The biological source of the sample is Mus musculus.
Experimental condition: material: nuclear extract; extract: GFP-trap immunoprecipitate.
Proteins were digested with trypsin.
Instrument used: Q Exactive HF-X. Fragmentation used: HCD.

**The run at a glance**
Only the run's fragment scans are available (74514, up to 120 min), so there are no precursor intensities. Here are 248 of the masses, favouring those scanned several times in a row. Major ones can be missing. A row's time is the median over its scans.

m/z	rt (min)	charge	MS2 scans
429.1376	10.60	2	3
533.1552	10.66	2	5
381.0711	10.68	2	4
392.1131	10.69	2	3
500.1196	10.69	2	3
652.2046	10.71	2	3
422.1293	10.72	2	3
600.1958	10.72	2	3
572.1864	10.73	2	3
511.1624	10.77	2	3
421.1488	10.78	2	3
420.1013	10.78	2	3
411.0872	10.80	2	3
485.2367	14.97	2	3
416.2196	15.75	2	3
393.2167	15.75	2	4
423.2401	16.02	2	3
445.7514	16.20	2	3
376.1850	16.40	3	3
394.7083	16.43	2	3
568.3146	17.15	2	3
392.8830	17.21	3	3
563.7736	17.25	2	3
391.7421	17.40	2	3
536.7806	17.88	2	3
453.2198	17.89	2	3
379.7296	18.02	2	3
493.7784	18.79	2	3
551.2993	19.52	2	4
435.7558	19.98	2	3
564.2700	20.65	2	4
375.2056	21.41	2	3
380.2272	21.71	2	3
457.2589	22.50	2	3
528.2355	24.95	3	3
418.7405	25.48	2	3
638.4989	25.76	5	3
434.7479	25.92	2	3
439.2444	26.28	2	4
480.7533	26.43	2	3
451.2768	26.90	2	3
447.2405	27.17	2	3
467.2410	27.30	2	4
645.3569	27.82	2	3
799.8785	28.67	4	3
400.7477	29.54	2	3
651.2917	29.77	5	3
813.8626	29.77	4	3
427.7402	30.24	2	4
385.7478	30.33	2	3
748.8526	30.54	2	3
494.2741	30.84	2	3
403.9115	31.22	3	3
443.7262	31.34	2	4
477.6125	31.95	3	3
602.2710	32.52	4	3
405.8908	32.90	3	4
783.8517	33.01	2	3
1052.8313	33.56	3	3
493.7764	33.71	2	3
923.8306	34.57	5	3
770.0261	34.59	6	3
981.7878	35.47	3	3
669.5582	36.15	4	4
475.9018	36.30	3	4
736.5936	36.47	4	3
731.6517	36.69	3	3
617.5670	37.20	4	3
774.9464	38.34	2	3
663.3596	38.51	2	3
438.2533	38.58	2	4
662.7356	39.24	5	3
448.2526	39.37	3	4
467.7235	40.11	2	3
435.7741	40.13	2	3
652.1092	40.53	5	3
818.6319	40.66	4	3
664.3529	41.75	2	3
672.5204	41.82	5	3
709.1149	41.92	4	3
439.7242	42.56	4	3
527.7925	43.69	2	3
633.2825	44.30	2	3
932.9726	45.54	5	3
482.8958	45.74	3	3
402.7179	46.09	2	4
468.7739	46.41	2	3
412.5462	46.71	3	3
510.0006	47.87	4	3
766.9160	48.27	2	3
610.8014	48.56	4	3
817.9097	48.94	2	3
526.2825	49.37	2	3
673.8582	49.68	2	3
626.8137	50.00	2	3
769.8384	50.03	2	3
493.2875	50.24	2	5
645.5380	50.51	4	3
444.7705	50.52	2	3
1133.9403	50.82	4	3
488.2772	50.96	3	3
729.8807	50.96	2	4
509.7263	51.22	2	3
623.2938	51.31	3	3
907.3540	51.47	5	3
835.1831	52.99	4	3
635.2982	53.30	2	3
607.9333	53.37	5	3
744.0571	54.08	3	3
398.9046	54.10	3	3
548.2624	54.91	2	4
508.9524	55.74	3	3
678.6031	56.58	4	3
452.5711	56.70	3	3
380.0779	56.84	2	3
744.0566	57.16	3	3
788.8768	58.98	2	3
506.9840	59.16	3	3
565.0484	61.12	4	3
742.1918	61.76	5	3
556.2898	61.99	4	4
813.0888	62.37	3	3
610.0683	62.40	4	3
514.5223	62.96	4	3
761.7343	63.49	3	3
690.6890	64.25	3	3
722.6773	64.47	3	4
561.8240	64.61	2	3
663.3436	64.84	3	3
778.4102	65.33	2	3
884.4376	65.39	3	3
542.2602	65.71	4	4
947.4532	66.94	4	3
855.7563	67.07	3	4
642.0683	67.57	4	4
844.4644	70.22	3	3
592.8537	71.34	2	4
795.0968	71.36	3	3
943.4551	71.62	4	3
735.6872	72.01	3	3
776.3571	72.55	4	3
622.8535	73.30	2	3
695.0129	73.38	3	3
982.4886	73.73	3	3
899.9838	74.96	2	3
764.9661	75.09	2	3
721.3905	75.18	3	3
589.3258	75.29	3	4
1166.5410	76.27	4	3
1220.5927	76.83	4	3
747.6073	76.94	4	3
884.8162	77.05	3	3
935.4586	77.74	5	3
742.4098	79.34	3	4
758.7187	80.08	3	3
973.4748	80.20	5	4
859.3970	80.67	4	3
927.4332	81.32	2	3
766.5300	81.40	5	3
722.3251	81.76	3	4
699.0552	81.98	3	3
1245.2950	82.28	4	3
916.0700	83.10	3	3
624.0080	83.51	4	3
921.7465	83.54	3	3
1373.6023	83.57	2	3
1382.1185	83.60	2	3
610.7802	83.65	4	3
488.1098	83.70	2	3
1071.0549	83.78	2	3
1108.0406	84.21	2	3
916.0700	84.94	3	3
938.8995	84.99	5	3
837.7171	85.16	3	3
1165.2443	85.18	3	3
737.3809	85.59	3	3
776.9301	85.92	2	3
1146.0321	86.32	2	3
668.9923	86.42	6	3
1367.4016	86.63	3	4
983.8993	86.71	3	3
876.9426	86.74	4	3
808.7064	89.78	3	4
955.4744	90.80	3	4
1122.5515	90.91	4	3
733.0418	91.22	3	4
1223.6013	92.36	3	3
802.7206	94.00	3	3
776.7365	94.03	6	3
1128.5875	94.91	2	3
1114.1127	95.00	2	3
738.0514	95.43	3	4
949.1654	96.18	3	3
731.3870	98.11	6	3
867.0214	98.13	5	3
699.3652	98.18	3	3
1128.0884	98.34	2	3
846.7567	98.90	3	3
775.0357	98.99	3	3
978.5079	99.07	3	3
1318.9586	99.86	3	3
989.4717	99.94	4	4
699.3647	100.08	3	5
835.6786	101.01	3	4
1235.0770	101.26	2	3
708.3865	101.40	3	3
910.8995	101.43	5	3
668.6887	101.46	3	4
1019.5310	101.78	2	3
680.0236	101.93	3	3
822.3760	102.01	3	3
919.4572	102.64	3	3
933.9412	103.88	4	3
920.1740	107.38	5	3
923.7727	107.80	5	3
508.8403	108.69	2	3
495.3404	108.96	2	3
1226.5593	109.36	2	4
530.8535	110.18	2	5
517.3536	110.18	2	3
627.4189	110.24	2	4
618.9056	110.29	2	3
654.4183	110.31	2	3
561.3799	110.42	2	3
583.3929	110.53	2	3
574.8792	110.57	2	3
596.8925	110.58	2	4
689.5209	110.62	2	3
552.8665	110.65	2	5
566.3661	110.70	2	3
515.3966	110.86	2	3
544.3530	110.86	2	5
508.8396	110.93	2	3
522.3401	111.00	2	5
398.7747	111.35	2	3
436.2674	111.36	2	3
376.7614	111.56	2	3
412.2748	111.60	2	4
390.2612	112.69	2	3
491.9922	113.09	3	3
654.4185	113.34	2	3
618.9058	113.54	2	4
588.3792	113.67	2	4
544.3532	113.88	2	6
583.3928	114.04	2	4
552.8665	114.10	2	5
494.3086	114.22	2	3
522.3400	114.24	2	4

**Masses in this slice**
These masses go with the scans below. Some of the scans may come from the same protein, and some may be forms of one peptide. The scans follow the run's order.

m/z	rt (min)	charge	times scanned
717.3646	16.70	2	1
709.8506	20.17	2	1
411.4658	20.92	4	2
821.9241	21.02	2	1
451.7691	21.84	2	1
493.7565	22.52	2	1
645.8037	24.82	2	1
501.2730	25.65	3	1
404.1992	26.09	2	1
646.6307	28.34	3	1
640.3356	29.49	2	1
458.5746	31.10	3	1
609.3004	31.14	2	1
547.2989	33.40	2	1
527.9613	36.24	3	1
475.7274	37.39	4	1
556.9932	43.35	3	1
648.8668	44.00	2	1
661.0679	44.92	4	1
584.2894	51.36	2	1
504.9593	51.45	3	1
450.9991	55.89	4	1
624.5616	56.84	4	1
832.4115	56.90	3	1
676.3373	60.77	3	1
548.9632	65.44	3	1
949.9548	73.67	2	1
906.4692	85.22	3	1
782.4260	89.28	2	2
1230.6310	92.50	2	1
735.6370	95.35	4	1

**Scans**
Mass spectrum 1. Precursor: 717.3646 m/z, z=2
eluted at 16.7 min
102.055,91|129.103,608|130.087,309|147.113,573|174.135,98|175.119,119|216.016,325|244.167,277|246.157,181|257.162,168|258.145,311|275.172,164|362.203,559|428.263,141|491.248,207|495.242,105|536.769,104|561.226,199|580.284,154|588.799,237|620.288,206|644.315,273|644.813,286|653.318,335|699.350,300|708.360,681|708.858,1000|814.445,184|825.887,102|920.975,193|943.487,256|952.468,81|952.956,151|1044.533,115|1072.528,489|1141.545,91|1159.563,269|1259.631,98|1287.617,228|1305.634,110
Suggested sequence: ASLREKEEESQK (99%)
Labelled peaks: precursor-NH3++ at 708.858, precursor-H2O++ at 708.360, y1-H2O at 129.103, y1 at 147.113, y3 at 362.203, b9 at 1072.528, y2-NH3 at 258.145, y1-NH3 at 130.087, b11++ isotope at 644.813, a3 at 244.167, b11++ at 644.315, b10 at 1159.563, b8 at 943.487, b11 at 1287.617, y4 at 491.248, y5 at 620.288, b7 at 814.445, y2-H2O at 257.162, y2 at 275.172, b10++ at 580.284, b4 at 428.263, a9 at 1044.533, b9++ at 536.769, a11 at 1259.631, b10-H2O at 1141.545, immonium E at 102.055

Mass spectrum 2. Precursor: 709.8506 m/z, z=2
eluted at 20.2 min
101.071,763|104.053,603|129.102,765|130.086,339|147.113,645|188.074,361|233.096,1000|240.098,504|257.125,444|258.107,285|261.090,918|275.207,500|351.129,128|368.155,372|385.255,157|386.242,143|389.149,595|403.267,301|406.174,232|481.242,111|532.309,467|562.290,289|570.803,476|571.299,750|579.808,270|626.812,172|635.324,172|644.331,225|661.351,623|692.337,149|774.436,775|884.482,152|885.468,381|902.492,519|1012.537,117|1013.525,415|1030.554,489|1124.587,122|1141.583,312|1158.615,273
Suggested sequence: MEQQQLEEQKK (99%)
Labelled peaks: a2 at 233.096, b2 at 261.090, y6 at 774.436, y1-H2O at 129.102, immonium Q at 101.071, y9-NH3++ at 571.299, y1 at 147.113, y5 at 661.351, immonium M at 104.053, b3 at 389.149, y7 at 902.492, internal EQ-H2O at 240.098, y2 at 275.207, y8 at 1030.554, y9-H2O++ at 570.803, y4 at 532.309, internal QQ at 257.125, y8-NH3 at 1013.525, y7-NH3 at 885.468, y1-NH3 at 130.086, y9-NH3 at 1141.583, y3 at 403.267, internal EQ at 258.107, y9 at 1158.615, y9++ at 579.808, y10++ at 644.331, y10-H2O++ at 635.324, y3-H2O at 385.255, y7-H2O at 884.482, y3-NH3 at 386.242, y8-H2O at 1012.537

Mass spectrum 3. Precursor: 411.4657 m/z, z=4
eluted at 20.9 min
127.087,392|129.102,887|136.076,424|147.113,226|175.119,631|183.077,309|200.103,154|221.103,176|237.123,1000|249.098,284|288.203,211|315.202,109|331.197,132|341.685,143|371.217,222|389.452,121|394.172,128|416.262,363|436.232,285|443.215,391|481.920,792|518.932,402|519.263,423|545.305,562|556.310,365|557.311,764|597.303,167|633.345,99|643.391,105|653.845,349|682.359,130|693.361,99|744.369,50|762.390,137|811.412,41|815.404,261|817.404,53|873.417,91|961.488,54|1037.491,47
Suggested sequence: AQHIRPEEHEQLR (99%)
Labelled peaks: y11+++ at 481.920, y1 at 175.119, y4 at 545.305, y8++ at 519.263, y3 at 416.262, y10++ at 653.845, b2-NH3 at 183.077, y10+++ at 436.232, b7-NH3 at 815.404, y2 at 288.203, y9++ at 597.303, b2 at 200.103, y5++ at 341.685, y5 at 682.359, b8 at 961.488, y8 at 1037.491, y6 at 811.412

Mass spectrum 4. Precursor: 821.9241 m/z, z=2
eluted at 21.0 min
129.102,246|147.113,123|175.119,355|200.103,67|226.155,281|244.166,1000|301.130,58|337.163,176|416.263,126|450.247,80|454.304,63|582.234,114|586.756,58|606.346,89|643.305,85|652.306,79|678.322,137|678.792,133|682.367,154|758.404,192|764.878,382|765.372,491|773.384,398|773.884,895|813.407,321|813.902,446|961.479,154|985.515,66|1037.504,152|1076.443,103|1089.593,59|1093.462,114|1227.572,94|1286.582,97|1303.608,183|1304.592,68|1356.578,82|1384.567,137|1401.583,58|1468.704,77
The same neutral mass as scan 3, at another charge and at about the same time. Recurring here: that scan's b2, b8, y1, y3, y5 and y8.
Suggested sequence: AQHIRPEEHEQLR (99%)
Labelled peaks: precursor-NH3++ isotope at 813.902, y1 at 175.119, precursor-NH3++ at 813.407, b3 at 337.163, y5 at 682.367, b8 at 961.479, y8 at 1037.504, b11++ at 678.322, y3 at 416.263, b10 at 1227.572, b5 at 606.346, b4 at 450.247, b2 at 200.103

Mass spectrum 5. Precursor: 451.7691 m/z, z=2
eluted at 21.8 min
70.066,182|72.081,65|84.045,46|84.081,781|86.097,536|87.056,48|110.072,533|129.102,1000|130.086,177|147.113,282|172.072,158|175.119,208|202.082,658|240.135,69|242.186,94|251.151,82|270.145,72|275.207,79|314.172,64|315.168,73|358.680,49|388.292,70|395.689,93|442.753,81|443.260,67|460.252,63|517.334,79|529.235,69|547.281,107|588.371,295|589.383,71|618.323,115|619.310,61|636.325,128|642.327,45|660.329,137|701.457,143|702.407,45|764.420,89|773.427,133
Suggested sequence: SNIAELKK (99%)
Labelled peaks: y1-H2O at 129.102, immonium K-NH3 at 84.081, b2 at 202.082, immonium L/I at 86.097, y5 at 588.371, y1 at 147.113, y1-NH3 at 130.086, y6 at 701.457, y2 at 275.207, y4 at 517.334, b3 at 315.168, y3 at 388.292, precursor-NH3++ at 443.260, internal IAE at 314.172, immonium N at 87.056, immonium E-H2O at 84.045

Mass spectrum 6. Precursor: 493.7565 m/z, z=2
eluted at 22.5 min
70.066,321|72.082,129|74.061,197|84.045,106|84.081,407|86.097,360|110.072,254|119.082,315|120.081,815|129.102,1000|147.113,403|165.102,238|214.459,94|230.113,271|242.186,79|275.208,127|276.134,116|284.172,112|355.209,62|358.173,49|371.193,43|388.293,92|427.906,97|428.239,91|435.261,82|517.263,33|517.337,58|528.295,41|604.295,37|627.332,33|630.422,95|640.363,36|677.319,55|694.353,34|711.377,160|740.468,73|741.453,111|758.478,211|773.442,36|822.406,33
Suggested sequence: FQNELAHK (98%)
Labelled peaks: y1-H2O at 129.102, immonium F at 120.081, immonium K-NH3 at 84.081, y1 at 147.113, immonium L/I at 86.097, immonium H at 110.072, y6 at 711.377, b2 at 276.134, y2 at 284.172, immonium E-H2O at 84.045, y3 at 355.209, y6-NH3 at 694.353, y7-NH3 at 822.406

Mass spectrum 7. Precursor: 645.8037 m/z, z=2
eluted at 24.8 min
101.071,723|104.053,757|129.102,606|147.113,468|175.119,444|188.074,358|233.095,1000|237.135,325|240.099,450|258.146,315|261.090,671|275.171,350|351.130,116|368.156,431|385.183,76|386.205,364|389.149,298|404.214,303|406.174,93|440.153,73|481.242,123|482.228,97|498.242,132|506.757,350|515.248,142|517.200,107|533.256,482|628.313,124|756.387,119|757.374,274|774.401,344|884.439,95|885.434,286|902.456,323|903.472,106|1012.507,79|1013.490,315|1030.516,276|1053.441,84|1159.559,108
Against scan 2, this peptide measures about 128.09 Da lighter. The peaks in common include scan 2's b2, b3 and y1. Moved by the same mass: that scan's y3 to 275.171 (y2 here), y4 to 404.214 (y3 here), y5 to 533.256 (y4 here), y7 to 774.401 (y6 here), y8 to 902.456 (y7 here).
Suggested sequence: MEQQQLEEQK (99%)
Labelled peaks: a2 at 233.095, immonium M at 104.053, immonium Q at 101.071, b2 at 261.090, y1-H2O at 129.102, y4 at 533.256, y1 at 147.113, y3-H2O at 386.205, y2 at 275.171, y8-H2O++ at 506.757, y6 at 774.401, y7 at 902.456, y8-NH3 at 1013.490, y2-NH3 at 258.146, y3 at 404.214, b3 at 389.149, y7-NH3 at 885.434, y8 at 1030.516, y6-NH3 at 757.374, y4-H2O at 515.248, y6-H2O at 756.387, y9 at 1159.559, y7-H2O at 884.439, y8-H2O at 1012.507, internal QQQ at 385.183

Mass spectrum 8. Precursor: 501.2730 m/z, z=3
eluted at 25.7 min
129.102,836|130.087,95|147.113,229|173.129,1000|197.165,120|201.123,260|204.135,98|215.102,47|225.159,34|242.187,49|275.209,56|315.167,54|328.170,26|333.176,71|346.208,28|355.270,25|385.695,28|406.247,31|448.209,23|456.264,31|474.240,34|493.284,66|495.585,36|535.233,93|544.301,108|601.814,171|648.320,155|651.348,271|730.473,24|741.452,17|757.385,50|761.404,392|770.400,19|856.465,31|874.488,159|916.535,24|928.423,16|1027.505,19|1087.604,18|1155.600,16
Suggested sequence: SLVDGNGEKPVMKK (99%)
Labelled peaks: a2 at 173.129, y1-H2O at 129.102, y12++ at 651.348, b2 at 201.123, y1 at 147.113, y11++ at 601.814, y10++ at 544.301, y1-NH3 at 130.087, y2 at 275.209, internal GEK at 315.167, internal VD at 215.102, internal KPVM at 456.264, y3 at 406.247, internal PVM at 328.170, y8 at 916.535, y6 at 730.473, y10 at 1087.604

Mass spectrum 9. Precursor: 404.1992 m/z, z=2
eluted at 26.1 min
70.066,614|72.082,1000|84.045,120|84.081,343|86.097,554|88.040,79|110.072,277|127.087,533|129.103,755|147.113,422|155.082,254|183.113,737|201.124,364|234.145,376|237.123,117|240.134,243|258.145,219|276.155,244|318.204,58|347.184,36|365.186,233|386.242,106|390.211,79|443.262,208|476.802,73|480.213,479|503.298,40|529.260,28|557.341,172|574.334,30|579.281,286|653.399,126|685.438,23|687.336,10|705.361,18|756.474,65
Suggested sequence: EVVDMSK (99%)
Labelled peaks: immonium V at 72.082, y1-H2O at 129.103, y4 at 480.213, y1 at 147.113, y2 at 234.145, a2 at 201.124, immonium K-NH3 at 84.081, y5 at 579.281, y3 at 365.186, immonium E-H2O at 84.045, immonium D at 88.040

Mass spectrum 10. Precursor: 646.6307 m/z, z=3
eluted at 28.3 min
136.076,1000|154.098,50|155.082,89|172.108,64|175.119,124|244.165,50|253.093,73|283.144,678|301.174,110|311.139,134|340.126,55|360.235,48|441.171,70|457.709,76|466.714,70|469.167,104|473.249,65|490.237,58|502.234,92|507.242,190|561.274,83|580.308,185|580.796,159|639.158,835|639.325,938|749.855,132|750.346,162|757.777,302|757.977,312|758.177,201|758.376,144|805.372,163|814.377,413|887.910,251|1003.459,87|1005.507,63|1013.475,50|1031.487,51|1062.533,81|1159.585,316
Suggested sequence: YFESDHPGPGSYPSNRK (90%)
Labelled peaks: immonium Y at 136.076, a2 at 283.144, y15++ at 814.377, y11 at 1159.585, y16++ at 887.910, y15-H2O++ at 805.372, b2 at 311.139, y14++ at 749.855, y5++ at 301.174, internal ESDH at 469.167, internal PG at 155.082, y10 at 1062.533, internal DH at 253.093, y9 at 1005.507, internal SDH at 340.126

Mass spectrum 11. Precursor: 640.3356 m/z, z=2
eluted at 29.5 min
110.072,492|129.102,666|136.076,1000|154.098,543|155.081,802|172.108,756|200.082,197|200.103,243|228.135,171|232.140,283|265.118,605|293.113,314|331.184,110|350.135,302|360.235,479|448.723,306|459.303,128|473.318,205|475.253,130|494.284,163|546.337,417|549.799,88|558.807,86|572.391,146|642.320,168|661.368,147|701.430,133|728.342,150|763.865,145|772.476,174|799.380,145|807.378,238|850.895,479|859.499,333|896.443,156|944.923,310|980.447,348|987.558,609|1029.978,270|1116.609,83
Suggested sequence: YEGASAEVGKLR (99%)
Labelled peaks: immonium Y at 136.076, y10 at 987.558, a2 at 265.118, y8 at 859.499, b2 at 293.113, b3 at 350.135, y4 at 473.318, y7 at 772.476, y10++ at 494.284, y5 at 572.391, y6 at 701.430, y11-H2O++ at 549.799, y11++ at 558.807, y11 at 1116.609

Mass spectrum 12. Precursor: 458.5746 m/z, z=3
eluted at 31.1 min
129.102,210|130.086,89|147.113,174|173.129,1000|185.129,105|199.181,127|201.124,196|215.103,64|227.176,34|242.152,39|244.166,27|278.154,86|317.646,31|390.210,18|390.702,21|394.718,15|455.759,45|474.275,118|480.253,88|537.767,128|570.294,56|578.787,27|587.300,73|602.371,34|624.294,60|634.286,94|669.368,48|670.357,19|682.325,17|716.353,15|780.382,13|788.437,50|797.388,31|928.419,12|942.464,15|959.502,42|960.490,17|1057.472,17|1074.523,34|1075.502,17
Relative to scan 8, this peptide measures about 128.10 Da lighter. Shared peaks include that scan's b2 and y1. Moved by the same mass, divided by the ion's charge: that scan's y3 to 278.154 (y2 here), y6 to 602.371 (y5 here), y8 to 788.437 (y7 here), y10 to 959.502 (y9 here), y10++ to 480.253 (y9++ here).
Suggested sequence: SLVDGNGEKPVMK (99%)
Labelled peaks: a2 at 173.129, y1-H2O at 129.102, b2 at 201.124, y1 at 147.113, y10++ at 537.767, y4 at 474.275, y1-NH3 at 130.086, y9++ at 480.253, y2 at 278.154, y11++ at 587.300, internal VD at 215.103, y7 at 788.437, y9 at 959.502, y5 at 602.371, y10 at 1074.523, y11-NH3++ at 578.787, y9-NH3 at 942.464, y7++ at 394.718

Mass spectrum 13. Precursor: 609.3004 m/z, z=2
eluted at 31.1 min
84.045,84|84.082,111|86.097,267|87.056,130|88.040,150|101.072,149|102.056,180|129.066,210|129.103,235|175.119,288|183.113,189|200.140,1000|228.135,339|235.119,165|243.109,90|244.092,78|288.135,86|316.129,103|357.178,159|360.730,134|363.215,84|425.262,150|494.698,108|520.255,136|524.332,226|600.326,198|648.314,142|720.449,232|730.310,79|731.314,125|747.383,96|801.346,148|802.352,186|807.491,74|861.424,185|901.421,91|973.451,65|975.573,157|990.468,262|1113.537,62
Suggested sequence: NLENVQNQMK (99%)
Labelled peaks: a2 at 200.140, b2 at 228.135, immonium L/I at 86.097, y8 at 990.468, y1-H2O at 129.103, y7 at 861.424, immonium E at 102.056, b3 at 357.178, immonium Q at 101.072, y5 at 648.314, y4 at 520.255, a1 at 87.056, immonium K-NH3 at 84.082, y6 at 747.383, immonium E-H2O at 84.045, y8-NH3 at 973.451

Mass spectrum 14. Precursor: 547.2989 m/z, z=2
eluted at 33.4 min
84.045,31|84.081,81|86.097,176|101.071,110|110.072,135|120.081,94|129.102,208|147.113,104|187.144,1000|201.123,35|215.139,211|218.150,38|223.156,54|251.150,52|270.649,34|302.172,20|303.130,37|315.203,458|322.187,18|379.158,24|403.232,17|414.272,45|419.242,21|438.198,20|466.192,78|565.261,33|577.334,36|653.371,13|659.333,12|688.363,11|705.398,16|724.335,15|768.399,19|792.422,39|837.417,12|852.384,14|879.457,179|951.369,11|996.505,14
Suggested sequence: TLSSQYVPAK (99%)
Labelled peaks: a2 at 187.144, y3 at 315.203, b2 at 215.139, y1-H2O at 129.102, y8 at 879.457, immonium L/I at 86.097, immonium Q at 101.071, y1 at 147.113, immonium K-NH3 at 84.081, internal SSQY at 466.192, y4 at 414.272, y7 at 792.422, y2 at 218.150, internal SSQ at 303.130, y5 at 577.334, y2-NH3 at 201.123, immonium Q-NH3 at 84.045, internal SQY at 379.158, b3 at 302.172, y6 at 705.398, y6-NH3 at 688.363

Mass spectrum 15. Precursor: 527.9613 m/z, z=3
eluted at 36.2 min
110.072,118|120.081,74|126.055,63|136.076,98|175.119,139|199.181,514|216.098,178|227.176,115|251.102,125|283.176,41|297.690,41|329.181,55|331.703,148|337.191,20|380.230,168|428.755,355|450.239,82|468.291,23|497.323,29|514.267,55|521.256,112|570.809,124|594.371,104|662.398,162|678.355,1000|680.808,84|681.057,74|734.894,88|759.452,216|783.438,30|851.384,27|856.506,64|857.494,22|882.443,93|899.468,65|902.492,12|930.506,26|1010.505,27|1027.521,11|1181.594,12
Suggested sequence: LISQIQPEVNRER (99%)
Labelled peaks: y11++ at 678.355, a2 at 199.181, internal SQ at 216.098, y1 at 175.119, y9++ at 570.809, b2 at 227.176, y7-NH3 at 882.443, y12++ at 734.894, y7++ at 450.239, y7 at 899.468, internal ISQ at 329.181, y8++ at 514.267, y8-NH3 at 1010.505, y5++ at 337.191, y8 at 1027.521
Probable second peptide in the scan: GAAPPPPPVPR (2+, m/z 528.30): y4 at 468.291, y6 at 662.398, y7 at 759.452, y8 at 856.506

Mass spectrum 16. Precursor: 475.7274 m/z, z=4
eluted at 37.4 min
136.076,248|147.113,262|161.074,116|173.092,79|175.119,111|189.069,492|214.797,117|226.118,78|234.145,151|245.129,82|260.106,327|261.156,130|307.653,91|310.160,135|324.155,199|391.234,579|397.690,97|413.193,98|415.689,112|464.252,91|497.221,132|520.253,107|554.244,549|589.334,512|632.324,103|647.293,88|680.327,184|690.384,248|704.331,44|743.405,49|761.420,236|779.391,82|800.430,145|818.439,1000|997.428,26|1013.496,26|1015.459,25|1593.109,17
Suggested sequence: RGREDESYNISEVMSK (99%)
Labelled peaks: b9++ at 554.244, y1 at 147.113, immonium Y at 136.076, y6 at 680.327, y2 at 234.145, b8++ at 497.221, b7++ at 415.689, b5++ at 307.653, y4 at 464.252
Probable second peptide in the scan: MGATPTPFK (2+, m/z 475.24): b2 at 189.069, b3 at 260.106, y3 at 391.234, y5 at 589.334, y6 at 690.384, y7 at 761.420, y8 at 818.439

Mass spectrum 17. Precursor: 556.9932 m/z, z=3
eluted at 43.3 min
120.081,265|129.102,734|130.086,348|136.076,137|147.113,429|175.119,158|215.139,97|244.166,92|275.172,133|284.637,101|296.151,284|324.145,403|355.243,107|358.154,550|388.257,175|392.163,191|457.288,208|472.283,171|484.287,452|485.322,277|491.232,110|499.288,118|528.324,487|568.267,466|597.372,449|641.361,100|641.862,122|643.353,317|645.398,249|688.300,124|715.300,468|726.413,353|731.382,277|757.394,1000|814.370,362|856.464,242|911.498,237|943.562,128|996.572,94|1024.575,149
Suggested sequence: RVVELEGQLKELGAK (99%)
Labelled peaks: y1-H2O at 129.102, b4 at 484.287, b5 at 597.372, y1 at 147.113, b6 at 726.413, y1-NH3 at 130.086, b2-NH3++ at 120.081, y6 at 645.398, b8 at 911.498, y4 at 388.257, y9++ at 472.283, b9 at 1024.575, y3 at 275.172, y9 at 943.562, b11++ isotope at 641.862, y5-H2O at 499.288, b3 at 355.243, b11++ at 641.361
Probable second peptide in the scan: HWPFM[Oxidation]VVNDAGRPK (3+, m/z 557.28): y2 at 244.166, b2 at 324.145, y4 at 457.288, y5 at 528.324, b4 at 568.267, y6 at 643.353, b5 at 715.300, y7 at 757.394, b6 at 814.370, y8 at 856.464

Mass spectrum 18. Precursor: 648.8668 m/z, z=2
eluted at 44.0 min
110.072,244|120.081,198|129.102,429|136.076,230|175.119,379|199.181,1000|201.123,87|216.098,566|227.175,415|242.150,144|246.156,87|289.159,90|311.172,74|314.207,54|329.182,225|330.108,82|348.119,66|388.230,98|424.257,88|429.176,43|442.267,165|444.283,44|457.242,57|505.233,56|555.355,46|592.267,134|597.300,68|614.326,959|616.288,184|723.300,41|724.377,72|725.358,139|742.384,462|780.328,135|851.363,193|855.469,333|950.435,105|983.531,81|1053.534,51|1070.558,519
Against scan 15, this peptide measures about 285.14 Da lighter. The peaks in common include that scan's b2 and y1. Moved by the same mass: scan 15's y7 to 614.326 (y5 here), y8 to 742.384 (y6 here).
Suggested sequence: LISQIQPEVNR (99%)
Labelled peaks: a2 at 199.181, y5 at 614.326, internal SQ at 216.098, y9 at 1070.558, y6 at 742.384, b2 at 227.175, y1 at 175.119, y7 at 855.469, internal ISQ at 329.182, b4 at 442.267, internal QI at 242.150, y6-NH3 at 725.358, y3 at 388.230, y2 at 289.159, b4-H2O at 424.257, internal IS at 201.123, y8 at 983.531, internal ISQ-H2O at 311.172, y6-H2O at 724.377, y5-NH3 at 597.300, internal SQIQ at 457.242, b3 at 314.207, y9-NH3 at 1053.534, b5 at 555.355

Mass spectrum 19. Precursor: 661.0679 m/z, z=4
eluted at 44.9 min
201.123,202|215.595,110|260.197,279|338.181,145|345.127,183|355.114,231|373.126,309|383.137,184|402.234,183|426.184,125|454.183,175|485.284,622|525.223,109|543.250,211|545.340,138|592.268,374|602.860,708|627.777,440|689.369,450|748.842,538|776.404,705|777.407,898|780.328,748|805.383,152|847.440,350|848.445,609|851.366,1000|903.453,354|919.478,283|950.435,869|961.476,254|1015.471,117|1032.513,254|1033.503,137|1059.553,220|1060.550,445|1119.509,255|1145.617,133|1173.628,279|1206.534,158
Suggested sequence: EQREPHSFQDLEIENEDLREK (90%)
Labelled peaks: b12++ at 748.842, b10++ at 627.777, y7 at 903.453, b4 at 543.250, b13++ at 805.383, y4 at 545.340, y8-NH3 at 1015.471

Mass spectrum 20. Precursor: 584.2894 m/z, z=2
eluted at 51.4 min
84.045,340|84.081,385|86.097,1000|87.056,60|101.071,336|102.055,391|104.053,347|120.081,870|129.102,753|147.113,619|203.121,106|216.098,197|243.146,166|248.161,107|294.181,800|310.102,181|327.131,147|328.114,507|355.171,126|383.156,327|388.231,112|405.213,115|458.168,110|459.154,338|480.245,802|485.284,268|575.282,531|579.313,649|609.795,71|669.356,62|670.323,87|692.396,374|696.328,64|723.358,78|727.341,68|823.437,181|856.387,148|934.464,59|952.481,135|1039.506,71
Suggested sequence: QSEMLVGEFK (99%)
Labelled peaks: immonium L/I at 86.097, immonium F at 120.081, y4 at 480.245, y2 at 294.181, y1-H2O at 129.102, y5 at 579.313, y1 at 147.113, precursor-H2O++ at 575.282, b3-NH3 at 328.114, immonium E at 102.055, immonium K-NH3 at 84.081, y6 at 692.396, immonium M at 104.053, immonium E-H2O at 84.045, b4-NH3 at 459.154, a1 at 101.071, b2 at 216.098, y7 at 823.437, b8-H2O at 856.387, b3-H2O at 327.131, y8 at 952.481, y3-H2O at 405.213, b4-H2O at 458.168, b6-H2O at 670.323, y9 at 1039.506, b7-H2O at 727.341, y8-H2O at 934.464

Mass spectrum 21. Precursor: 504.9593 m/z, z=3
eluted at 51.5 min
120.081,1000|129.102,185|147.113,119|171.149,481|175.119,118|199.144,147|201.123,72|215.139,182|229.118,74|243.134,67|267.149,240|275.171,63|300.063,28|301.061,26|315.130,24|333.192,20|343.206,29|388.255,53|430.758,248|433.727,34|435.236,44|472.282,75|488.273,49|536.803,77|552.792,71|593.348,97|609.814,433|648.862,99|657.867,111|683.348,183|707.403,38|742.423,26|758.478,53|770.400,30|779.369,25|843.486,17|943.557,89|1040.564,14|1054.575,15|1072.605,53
Against scan 17, this peptide measures about 156.10 Da lighter. Shared peaks include scan 17's y1, y3, y4, y9 and y9++. Moved by the same mass: that scan's b3 to 199.144 (b2 here).
Suggested sequence: VVELEGQLKELGAK (99%)
Labelled peaks: a2 at 171.149, y1-H2O at 129.102, b2 at 199.144, y1 at 147.113, y12++ at 657.867, y12-H2O++ at 648.862, y11++ at 593.348, y9 at 943.557, y10++ at 536.803, y9++ at 472.282, y2-NH3 at 201.123, y3 at 275.171, y7 at 758.478, y4 at 388.255, y10 at 1072.605, y13++ at 707.403, internal EGQ at 315.130

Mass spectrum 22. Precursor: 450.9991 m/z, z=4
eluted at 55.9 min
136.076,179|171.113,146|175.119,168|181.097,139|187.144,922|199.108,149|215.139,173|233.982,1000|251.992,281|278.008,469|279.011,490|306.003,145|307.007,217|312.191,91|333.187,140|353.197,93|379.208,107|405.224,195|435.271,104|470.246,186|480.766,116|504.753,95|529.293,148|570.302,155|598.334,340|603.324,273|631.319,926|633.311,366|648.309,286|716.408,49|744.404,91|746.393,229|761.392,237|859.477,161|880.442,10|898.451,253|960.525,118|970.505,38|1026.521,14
Suggested sequence: RFTPEIPTLLYHGTR (99%)
Labelled peaks: b5 at 631.319, y5 at 633.311, a5 at 603.324, y6 at 746.393, b3 at 405.224, y4 at 470.246, immonium Y at 136.076, y1 at 175.119, y7 at 859.477, y9++ at 529.293, y3 at 333.187, y8 at 960.525, y8++ at 480.766, y9+++ at 353.197, b6 at 744.404, internal IPT at 312.191, a6 at 716.408

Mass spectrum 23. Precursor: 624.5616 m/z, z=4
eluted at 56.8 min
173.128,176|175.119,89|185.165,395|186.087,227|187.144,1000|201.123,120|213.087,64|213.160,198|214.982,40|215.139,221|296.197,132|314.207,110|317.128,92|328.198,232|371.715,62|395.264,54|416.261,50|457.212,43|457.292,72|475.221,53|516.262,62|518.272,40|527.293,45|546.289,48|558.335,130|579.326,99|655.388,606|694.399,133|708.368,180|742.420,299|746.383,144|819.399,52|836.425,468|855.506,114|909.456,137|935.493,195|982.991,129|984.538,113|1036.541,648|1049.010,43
Suggested sequence: TIANMFGSCEKETVELSPTGRPK (90%)
Labelled peaks: a2 at 187.144, y6 at 655.388, y7 at 742.420, y6++ at 328.198, internal AN at 186.087, b2 at 215.139, internal TV-CO at 173.128, y17++ at 909.456, y5 at 558.335, y18++ at 982.991, internal TV at 201.123, y8 at 855.506, y9 at 984.538, internal ANM at 317.128, y4 at 457.292, y7++ at 371.715

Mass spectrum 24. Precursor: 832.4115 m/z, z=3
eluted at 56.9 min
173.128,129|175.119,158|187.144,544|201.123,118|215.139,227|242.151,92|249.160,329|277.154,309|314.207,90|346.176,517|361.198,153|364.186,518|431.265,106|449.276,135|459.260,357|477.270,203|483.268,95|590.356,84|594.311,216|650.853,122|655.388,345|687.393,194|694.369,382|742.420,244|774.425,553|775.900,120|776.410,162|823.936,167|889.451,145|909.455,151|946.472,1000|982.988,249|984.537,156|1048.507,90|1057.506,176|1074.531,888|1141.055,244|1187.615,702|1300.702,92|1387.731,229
Same neutral mass as scan 23, at another charge and at about the same time. Recurring here: scan 23's b2, y6, y7, y17++ and y18++.
Suggested sequence: TIANMFGSCEKETVELSPTGRPK (90%)
Labelled peaks: a2 at 187.144, y6 at 655.388, y18++ at 982.988, y21++ at 1141.055, y7 at 742.420, b2 at 215.139, y17++ at 909.455
Probable second peptide in the scan: LYSILQGDSPTKWR (2+, m/z 832.44): y1 at 175.119, b2 at 277.154, y2 at 361.198, b3 at 364.186, b4 at 477.270, b5 at 590.356, y5 at 687.393, y6 at 774.425, y7 at 889.451, y8 at 946.472, y9 at 1074.531, y10 at 1187.615, y11 at 1300.702, y12 at 1387.731

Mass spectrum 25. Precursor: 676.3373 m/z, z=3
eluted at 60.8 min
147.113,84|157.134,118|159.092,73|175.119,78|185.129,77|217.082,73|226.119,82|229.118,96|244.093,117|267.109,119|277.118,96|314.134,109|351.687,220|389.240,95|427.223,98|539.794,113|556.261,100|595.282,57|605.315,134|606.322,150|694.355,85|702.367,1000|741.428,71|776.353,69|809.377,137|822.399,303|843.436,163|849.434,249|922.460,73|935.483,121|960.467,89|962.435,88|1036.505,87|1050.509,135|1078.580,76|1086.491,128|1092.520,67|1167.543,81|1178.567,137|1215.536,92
Suggested sequence: KSINYSELDQFPSELEK (99%)
Labelled peaks: y6 at 702.367, b7 at 822.399, y7 at 849.434, y6++ at 351.687, b5 at 606.322, b10 at 1178.567, b9 at 1050.509, y5 at 605.315, b8 at 935.483, internal DQ at 244.093, internal PSE at 314.134, internal PSELE at 556.261, internal LD at 229.118, y3 at 389.240, y8-NH3 at 960.467, y1 at 147.113, internal SE at 217.082, y9 at 1092.520

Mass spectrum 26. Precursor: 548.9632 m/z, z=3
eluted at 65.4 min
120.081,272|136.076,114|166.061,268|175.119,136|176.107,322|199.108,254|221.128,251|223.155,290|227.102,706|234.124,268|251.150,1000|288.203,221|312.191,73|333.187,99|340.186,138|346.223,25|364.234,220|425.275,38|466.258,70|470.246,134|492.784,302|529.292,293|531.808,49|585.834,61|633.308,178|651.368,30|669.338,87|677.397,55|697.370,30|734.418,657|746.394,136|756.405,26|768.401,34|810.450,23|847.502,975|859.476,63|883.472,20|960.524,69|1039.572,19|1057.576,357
Against scan 22, this peptide measures about 156.10 Da lighter. Shared peaks include that scan's y1, y3, y4, y5, y6, y7, y8 and y9++.
Suggested sequence: FTPEIPTLLYHGTR (99%)
Labelled peaks: y9 at 1057.576, y9++ at 529.292, immonium F at 120.081, a2 at 221.128, y5 at 633.308, internal PEI at 340.186, y1 at 175.119, y6 at 746.394, y4 at 470.246, immonium Y at 136.076, y3 at 333.187, internal IPT at 312.191, y12+++ at 466.258, y8 at 960.524, y7 at 859.476, y10++ at 585.834, internal IPTL at 425.275, internal PEIPTL at 651.368, y9-H2O at 1039.572
Probable second peptide in the scan: LHLGFIEIR (2+, m/z 549.33): b2 at 251.150, y2 at 288.203, b3 at 364.234, y5 at 677.397, y6 at 734.418, b7 at 810.450, y7 at 847.502

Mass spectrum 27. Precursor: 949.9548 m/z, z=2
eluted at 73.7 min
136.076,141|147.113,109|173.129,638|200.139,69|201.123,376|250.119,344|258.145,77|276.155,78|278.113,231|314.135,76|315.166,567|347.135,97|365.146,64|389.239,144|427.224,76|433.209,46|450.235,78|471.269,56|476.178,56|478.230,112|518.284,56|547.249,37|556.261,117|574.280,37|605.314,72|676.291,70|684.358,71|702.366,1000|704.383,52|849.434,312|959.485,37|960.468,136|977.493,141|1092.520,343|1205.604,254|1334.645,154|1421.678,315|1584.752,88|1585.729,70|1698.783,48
Against scan 25, the neutral mass is about 128.10 Da lighter. Recurring here: that scan's y1, y3, y5, y6, y7 and y9. Shifted by that mass: that scan's b5 to 478.230 (b4 here).
Suggested sequence: SINYSELDQFPSELEK (99%)
Labelled peaks: y6 at 702.366, a2 at 173.129, b3 at 315.166, b2 at 201.123, internal NY-CO at 250.119, y9 at 1092.520, y12 at 1421.678, y7 at 849.434, y10 at 1205.604, internal NY at 278.113, y11 at 1334.645, y3 at 389.239, y8 at 977.493, immonium Y at 136.076, y8-NH3 at 960.468, internal PSELE at 556.261, b4 at 478.230, y1 at 147.113, internal NYS-H2O at 347.135, y13 at 1584.752, y2 at 276.155, a4 at 450.235, y2-H2O at 258.145, internal PSE at 314.135, y5 at 605.314, y6-H2O at 684.358, b6-H2O at 676.291, internal NYS at 365.146, y4 at 518.284, y14 at 1698.783, y8-H2O at 959.485, b5-H2O at 547.249

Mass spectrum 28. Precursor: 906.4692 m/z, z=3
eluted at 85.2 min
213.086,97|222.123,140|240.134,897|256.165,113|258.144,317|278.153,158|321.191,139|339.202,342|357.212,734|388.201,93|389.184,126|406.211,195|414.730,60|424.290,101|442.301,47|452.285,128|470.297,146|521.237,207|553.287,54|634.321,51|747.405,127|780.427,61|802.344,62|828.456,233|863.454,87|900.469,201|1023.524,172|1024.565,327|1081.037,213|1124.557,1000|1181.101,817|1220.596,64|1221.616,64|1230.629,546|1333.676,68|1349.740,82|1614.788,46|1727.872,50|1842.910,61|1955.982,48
Suggested sequence: EKVISDEDLELLLDRSDLIDQMK (99%)
Labelled peaks: y19++ at 1124.557, b2-H2O at 240.134, y20++ at 1181.101, b3 at 357.212, y21++ at 1230.629, b3-H2O at 339.202, b2 at 258.144, y18++ at 1081.037, y4 at 521.237, precursor-H2O+++ at 900.469, y3 at 406.211, y17++ at 1023.524, y2 at 278.153, b4 at 470.297, b4-H2O at 452.285, y6 at 747.405, y3-NH3 at 389.184, y3-H2O at 388.201, y22+++ at 863.454, y11 at 1333.676, y21-H2O++ at 1221.616, y10 at 1220.596, y13++ at 780.427, y9++ at 553.287, y5 at 634.321, a4 at 442.301

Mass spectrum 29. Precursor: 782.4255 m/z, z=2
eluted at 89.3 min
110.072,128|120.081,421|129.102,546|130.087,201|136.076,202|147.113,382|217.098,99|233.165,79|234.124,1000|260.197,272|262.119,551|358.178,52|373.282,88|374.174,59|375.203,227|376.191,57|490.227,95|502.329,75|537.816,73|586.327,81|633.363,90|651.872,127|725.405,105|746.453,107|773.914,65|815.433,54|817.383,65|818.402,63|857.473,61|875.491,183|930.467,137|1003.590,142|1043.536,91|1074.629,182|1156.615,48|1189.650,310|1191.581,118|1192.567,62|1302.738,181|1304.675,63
Suggested sequence: NFLDAKELMELLK (99%)
Labelled peaks: a2 at 234.124, b2 at 262.119, y1-H2O at 129.102, immonium F at 120.081, y1 at 147.113, y10 at 1189.650, y2 at 260.197, b3 at 375.203, y1-NH3 at 130.087, y7 at 875.491, y9 at 1074.629, y11 at 1302.738, y8 at 1003.590, y11++ at 651.872, b10 at 1191.581, y6 at 746.453, y12++ at 725.405, b4 at 490.227, y5 at 633.363, y3 at 373.282, y10-H2O++ at 586.327, y4 at 502.329, y9++ at 537.816, precursor-NH3++ at 773.914, b7 at 818.402, y7-H2O at 857.473, internal ELM at 374.174, b3-NH3 at 358.178

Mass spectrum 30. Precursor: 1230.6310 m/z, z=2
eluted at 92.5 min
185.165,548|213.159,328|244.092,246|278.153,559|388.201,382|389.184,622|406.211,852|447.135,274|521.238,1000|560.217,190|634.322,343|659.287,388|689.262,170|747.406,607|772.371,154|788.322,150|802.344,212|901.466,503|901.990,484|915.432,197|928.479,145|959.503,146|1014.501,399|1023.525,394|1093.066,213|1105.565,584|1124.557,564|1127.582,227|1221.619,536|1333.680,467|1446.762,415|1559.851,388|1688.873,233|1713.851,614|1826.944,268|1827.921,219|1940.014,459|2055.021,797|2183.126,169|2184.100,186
Against scan 28, the neutral mass is about 257.14 Da lighter. Recurring here: scan 28's y2, y3, y4, y5, y6, y11, y17++ and y19++. Shifted by that mass: that scan's b4 to 213.159 (b2 here).
Suggested sequence: VISDEDLELLLDRSDLIDQMK (99%)
Labelled peaks: y4 at 521.238, y3 at 406.211, y3-NH3 at 389.184, b15 at 1713.851, y6 at 747.406, y9 at 1105.565, y19++ at 1124.557, y2 at 278.153, a2 at 185.165, precursor-H2O++ at 1221.619, y11 at 1333.680, b17 at 1940.014, y12 at 1446.762, b9 at 1014.501, y17++ at 1023.525, y13 at 1559.851, b6 at 659.287, y3-H2O at 388.201, y5 at 634.322, b2 at 213.159, internal SDED at 447.135, b16 at 1826.944, internal DQ at 244.092, y14 at 1688.873, b10 at 1127.582, b7 at 772.371

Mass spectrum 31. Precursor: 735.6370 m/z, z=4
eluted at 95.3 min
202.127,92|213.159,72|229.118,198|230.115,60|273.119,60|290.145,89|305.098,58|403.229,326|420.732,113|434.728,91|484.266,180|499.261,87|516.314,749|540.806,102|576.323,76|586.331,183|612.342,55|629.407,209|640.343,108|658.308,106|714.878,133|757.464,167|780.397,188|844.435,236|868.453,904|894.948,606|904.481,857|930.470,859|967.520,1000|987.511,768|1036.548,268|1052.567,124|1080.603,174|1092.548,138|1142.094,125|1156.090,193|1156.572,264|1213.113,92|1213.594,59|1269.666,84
Suggested sequence: DIDGRTPLVLATQM[Oxidation]CRPT[Dehydrated]ICQLLIDR (65%); DIDGRTPLVLATQMCRP[Oxidation]T[Dehydrated]ICQLLIDR (5%); DIDGRTPLVLAT[Dehydrated]QM[Oxidation]CRPTICQLLIDR (5%); other (25%)
Labelled peaks, assuming the first: b9 at 967.520, b8 at 868.453, y16++ at 930.470, y24+++ at 904.481, y4 at 516.314, y15++ at 894.948, y3 at 403.229, y18++ at 1036.548, y14++ at 844.435, y5 at 629.407, b2 at 229.118, b21++ at 1156.090, y13++ at 780.397, b9++ at 484.266, b10 at 1080.603, y6 at 757.464, b6 at 658.308, b10++ at 540.806, b8++ at 434.728, y2 at 290.145, b11++ at 576.323, internal LV at 213.159, internal TQ at 230.115, y2-NH3 at 273.119

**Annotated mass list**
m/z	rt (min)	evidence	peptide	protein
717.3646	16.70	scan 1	ASLREKEEESQK	Uaca
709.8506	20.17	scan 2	MEQQQLEEQKK	Hells
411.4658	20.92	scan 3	AQHIRPEEHEQLR	Uaca
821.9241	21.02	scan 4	AQHIRPEEHEQLR	Uaca
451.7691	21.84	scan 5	SNIAELKK	Uaca
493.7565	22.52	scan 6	FQNELAHK	Uaca
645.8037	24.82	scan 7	MEQQQLEEQK	Hells
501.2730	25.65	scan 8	SLVDGNGEKPVMKK	Hells
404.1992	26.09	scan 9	EVVDMSK	Uaca
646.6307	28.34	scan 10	YFESDHPGPGSYPSNRK	Uaca
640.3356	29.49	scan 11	YEGASAEVGKLR	Uaca
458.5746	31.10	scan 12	SLVDGNGEKPVMK	Hells
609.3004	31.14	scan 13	NLENVQNQMK	Uaca
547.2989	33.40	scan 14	TLSSQYVPAK	Uaca
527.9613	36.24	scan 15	LISQIQPEVNRER	Hells
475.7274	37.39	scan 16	RGREDESYNISEVMSK	Hells
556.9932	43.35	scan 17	RVVELEGQLKELGAK	Uaca
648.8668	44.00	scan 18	LISQIQPEVNR	Hells
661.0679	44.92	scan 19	EQREPHSFQDLEIENEDLREK	Uaca
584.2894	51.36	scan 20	QSEMLVGEFK	Uaca
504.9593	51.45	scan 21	VVELEGQLKELGAK	Uaca
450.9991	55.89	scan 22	RFTPEIPTLLYHGTR	Hells
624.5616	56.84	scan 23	TIANMFGSCEKETVELSPTGRPK	Hells
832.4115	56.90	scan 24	TIANMFGSCEKETVELSPTGRPK	Hells
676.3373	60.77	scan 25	KSINYSELDQFPSELEK	Hells
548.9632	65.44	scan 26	FTPEIPTLLYHGTR	Hells
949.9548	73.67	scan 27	SINYSELDQFPSELEK	Hells
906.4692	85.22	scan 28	EKVISDEDLELLLDRSDLIDQMK	Hells
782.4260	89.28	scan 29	NFLDAKELMELLK	Hells
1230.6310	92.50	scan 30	VISDEDLELLLDRSDLIDQMK	Hells
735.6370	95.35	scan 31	DIDGRTPLVLATQM[Oxidation]CRPT[Dehydrated]ICQLLIDR (uncertain)	Uaca, if the peptide is right

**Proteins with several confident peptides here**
- Scans 1, 3, 4, 5, 6, 9, 10, 11, 13, 14, 17, 19, 20 and 21: 13 peptides of Uveal autoantigen with coiled-coil domains and ankyrin repeats (Uaca, Q8CGB3). These scans cover residues 294-314, 380-396, 468-475, 558-569, 574-583, 613-627, 681-693, 820-827, 856-865, 912-921, 1187-1198 and 1224-1230 of its 1411 residues. Scan 31 may belong here too.
- Scans 2, 7, 8, 12, 15, 16, 18, 22, 23, 24, 25, 26, 27, 28, 29 and 30: 15 peptides of Lymphocyte-specific helicase (Hells, Q60848). These scans cover residues 70-80, 98-111, 113-128, 275-289, 470-492, 497-526, 747-759 and 772-794 of its 821 residues.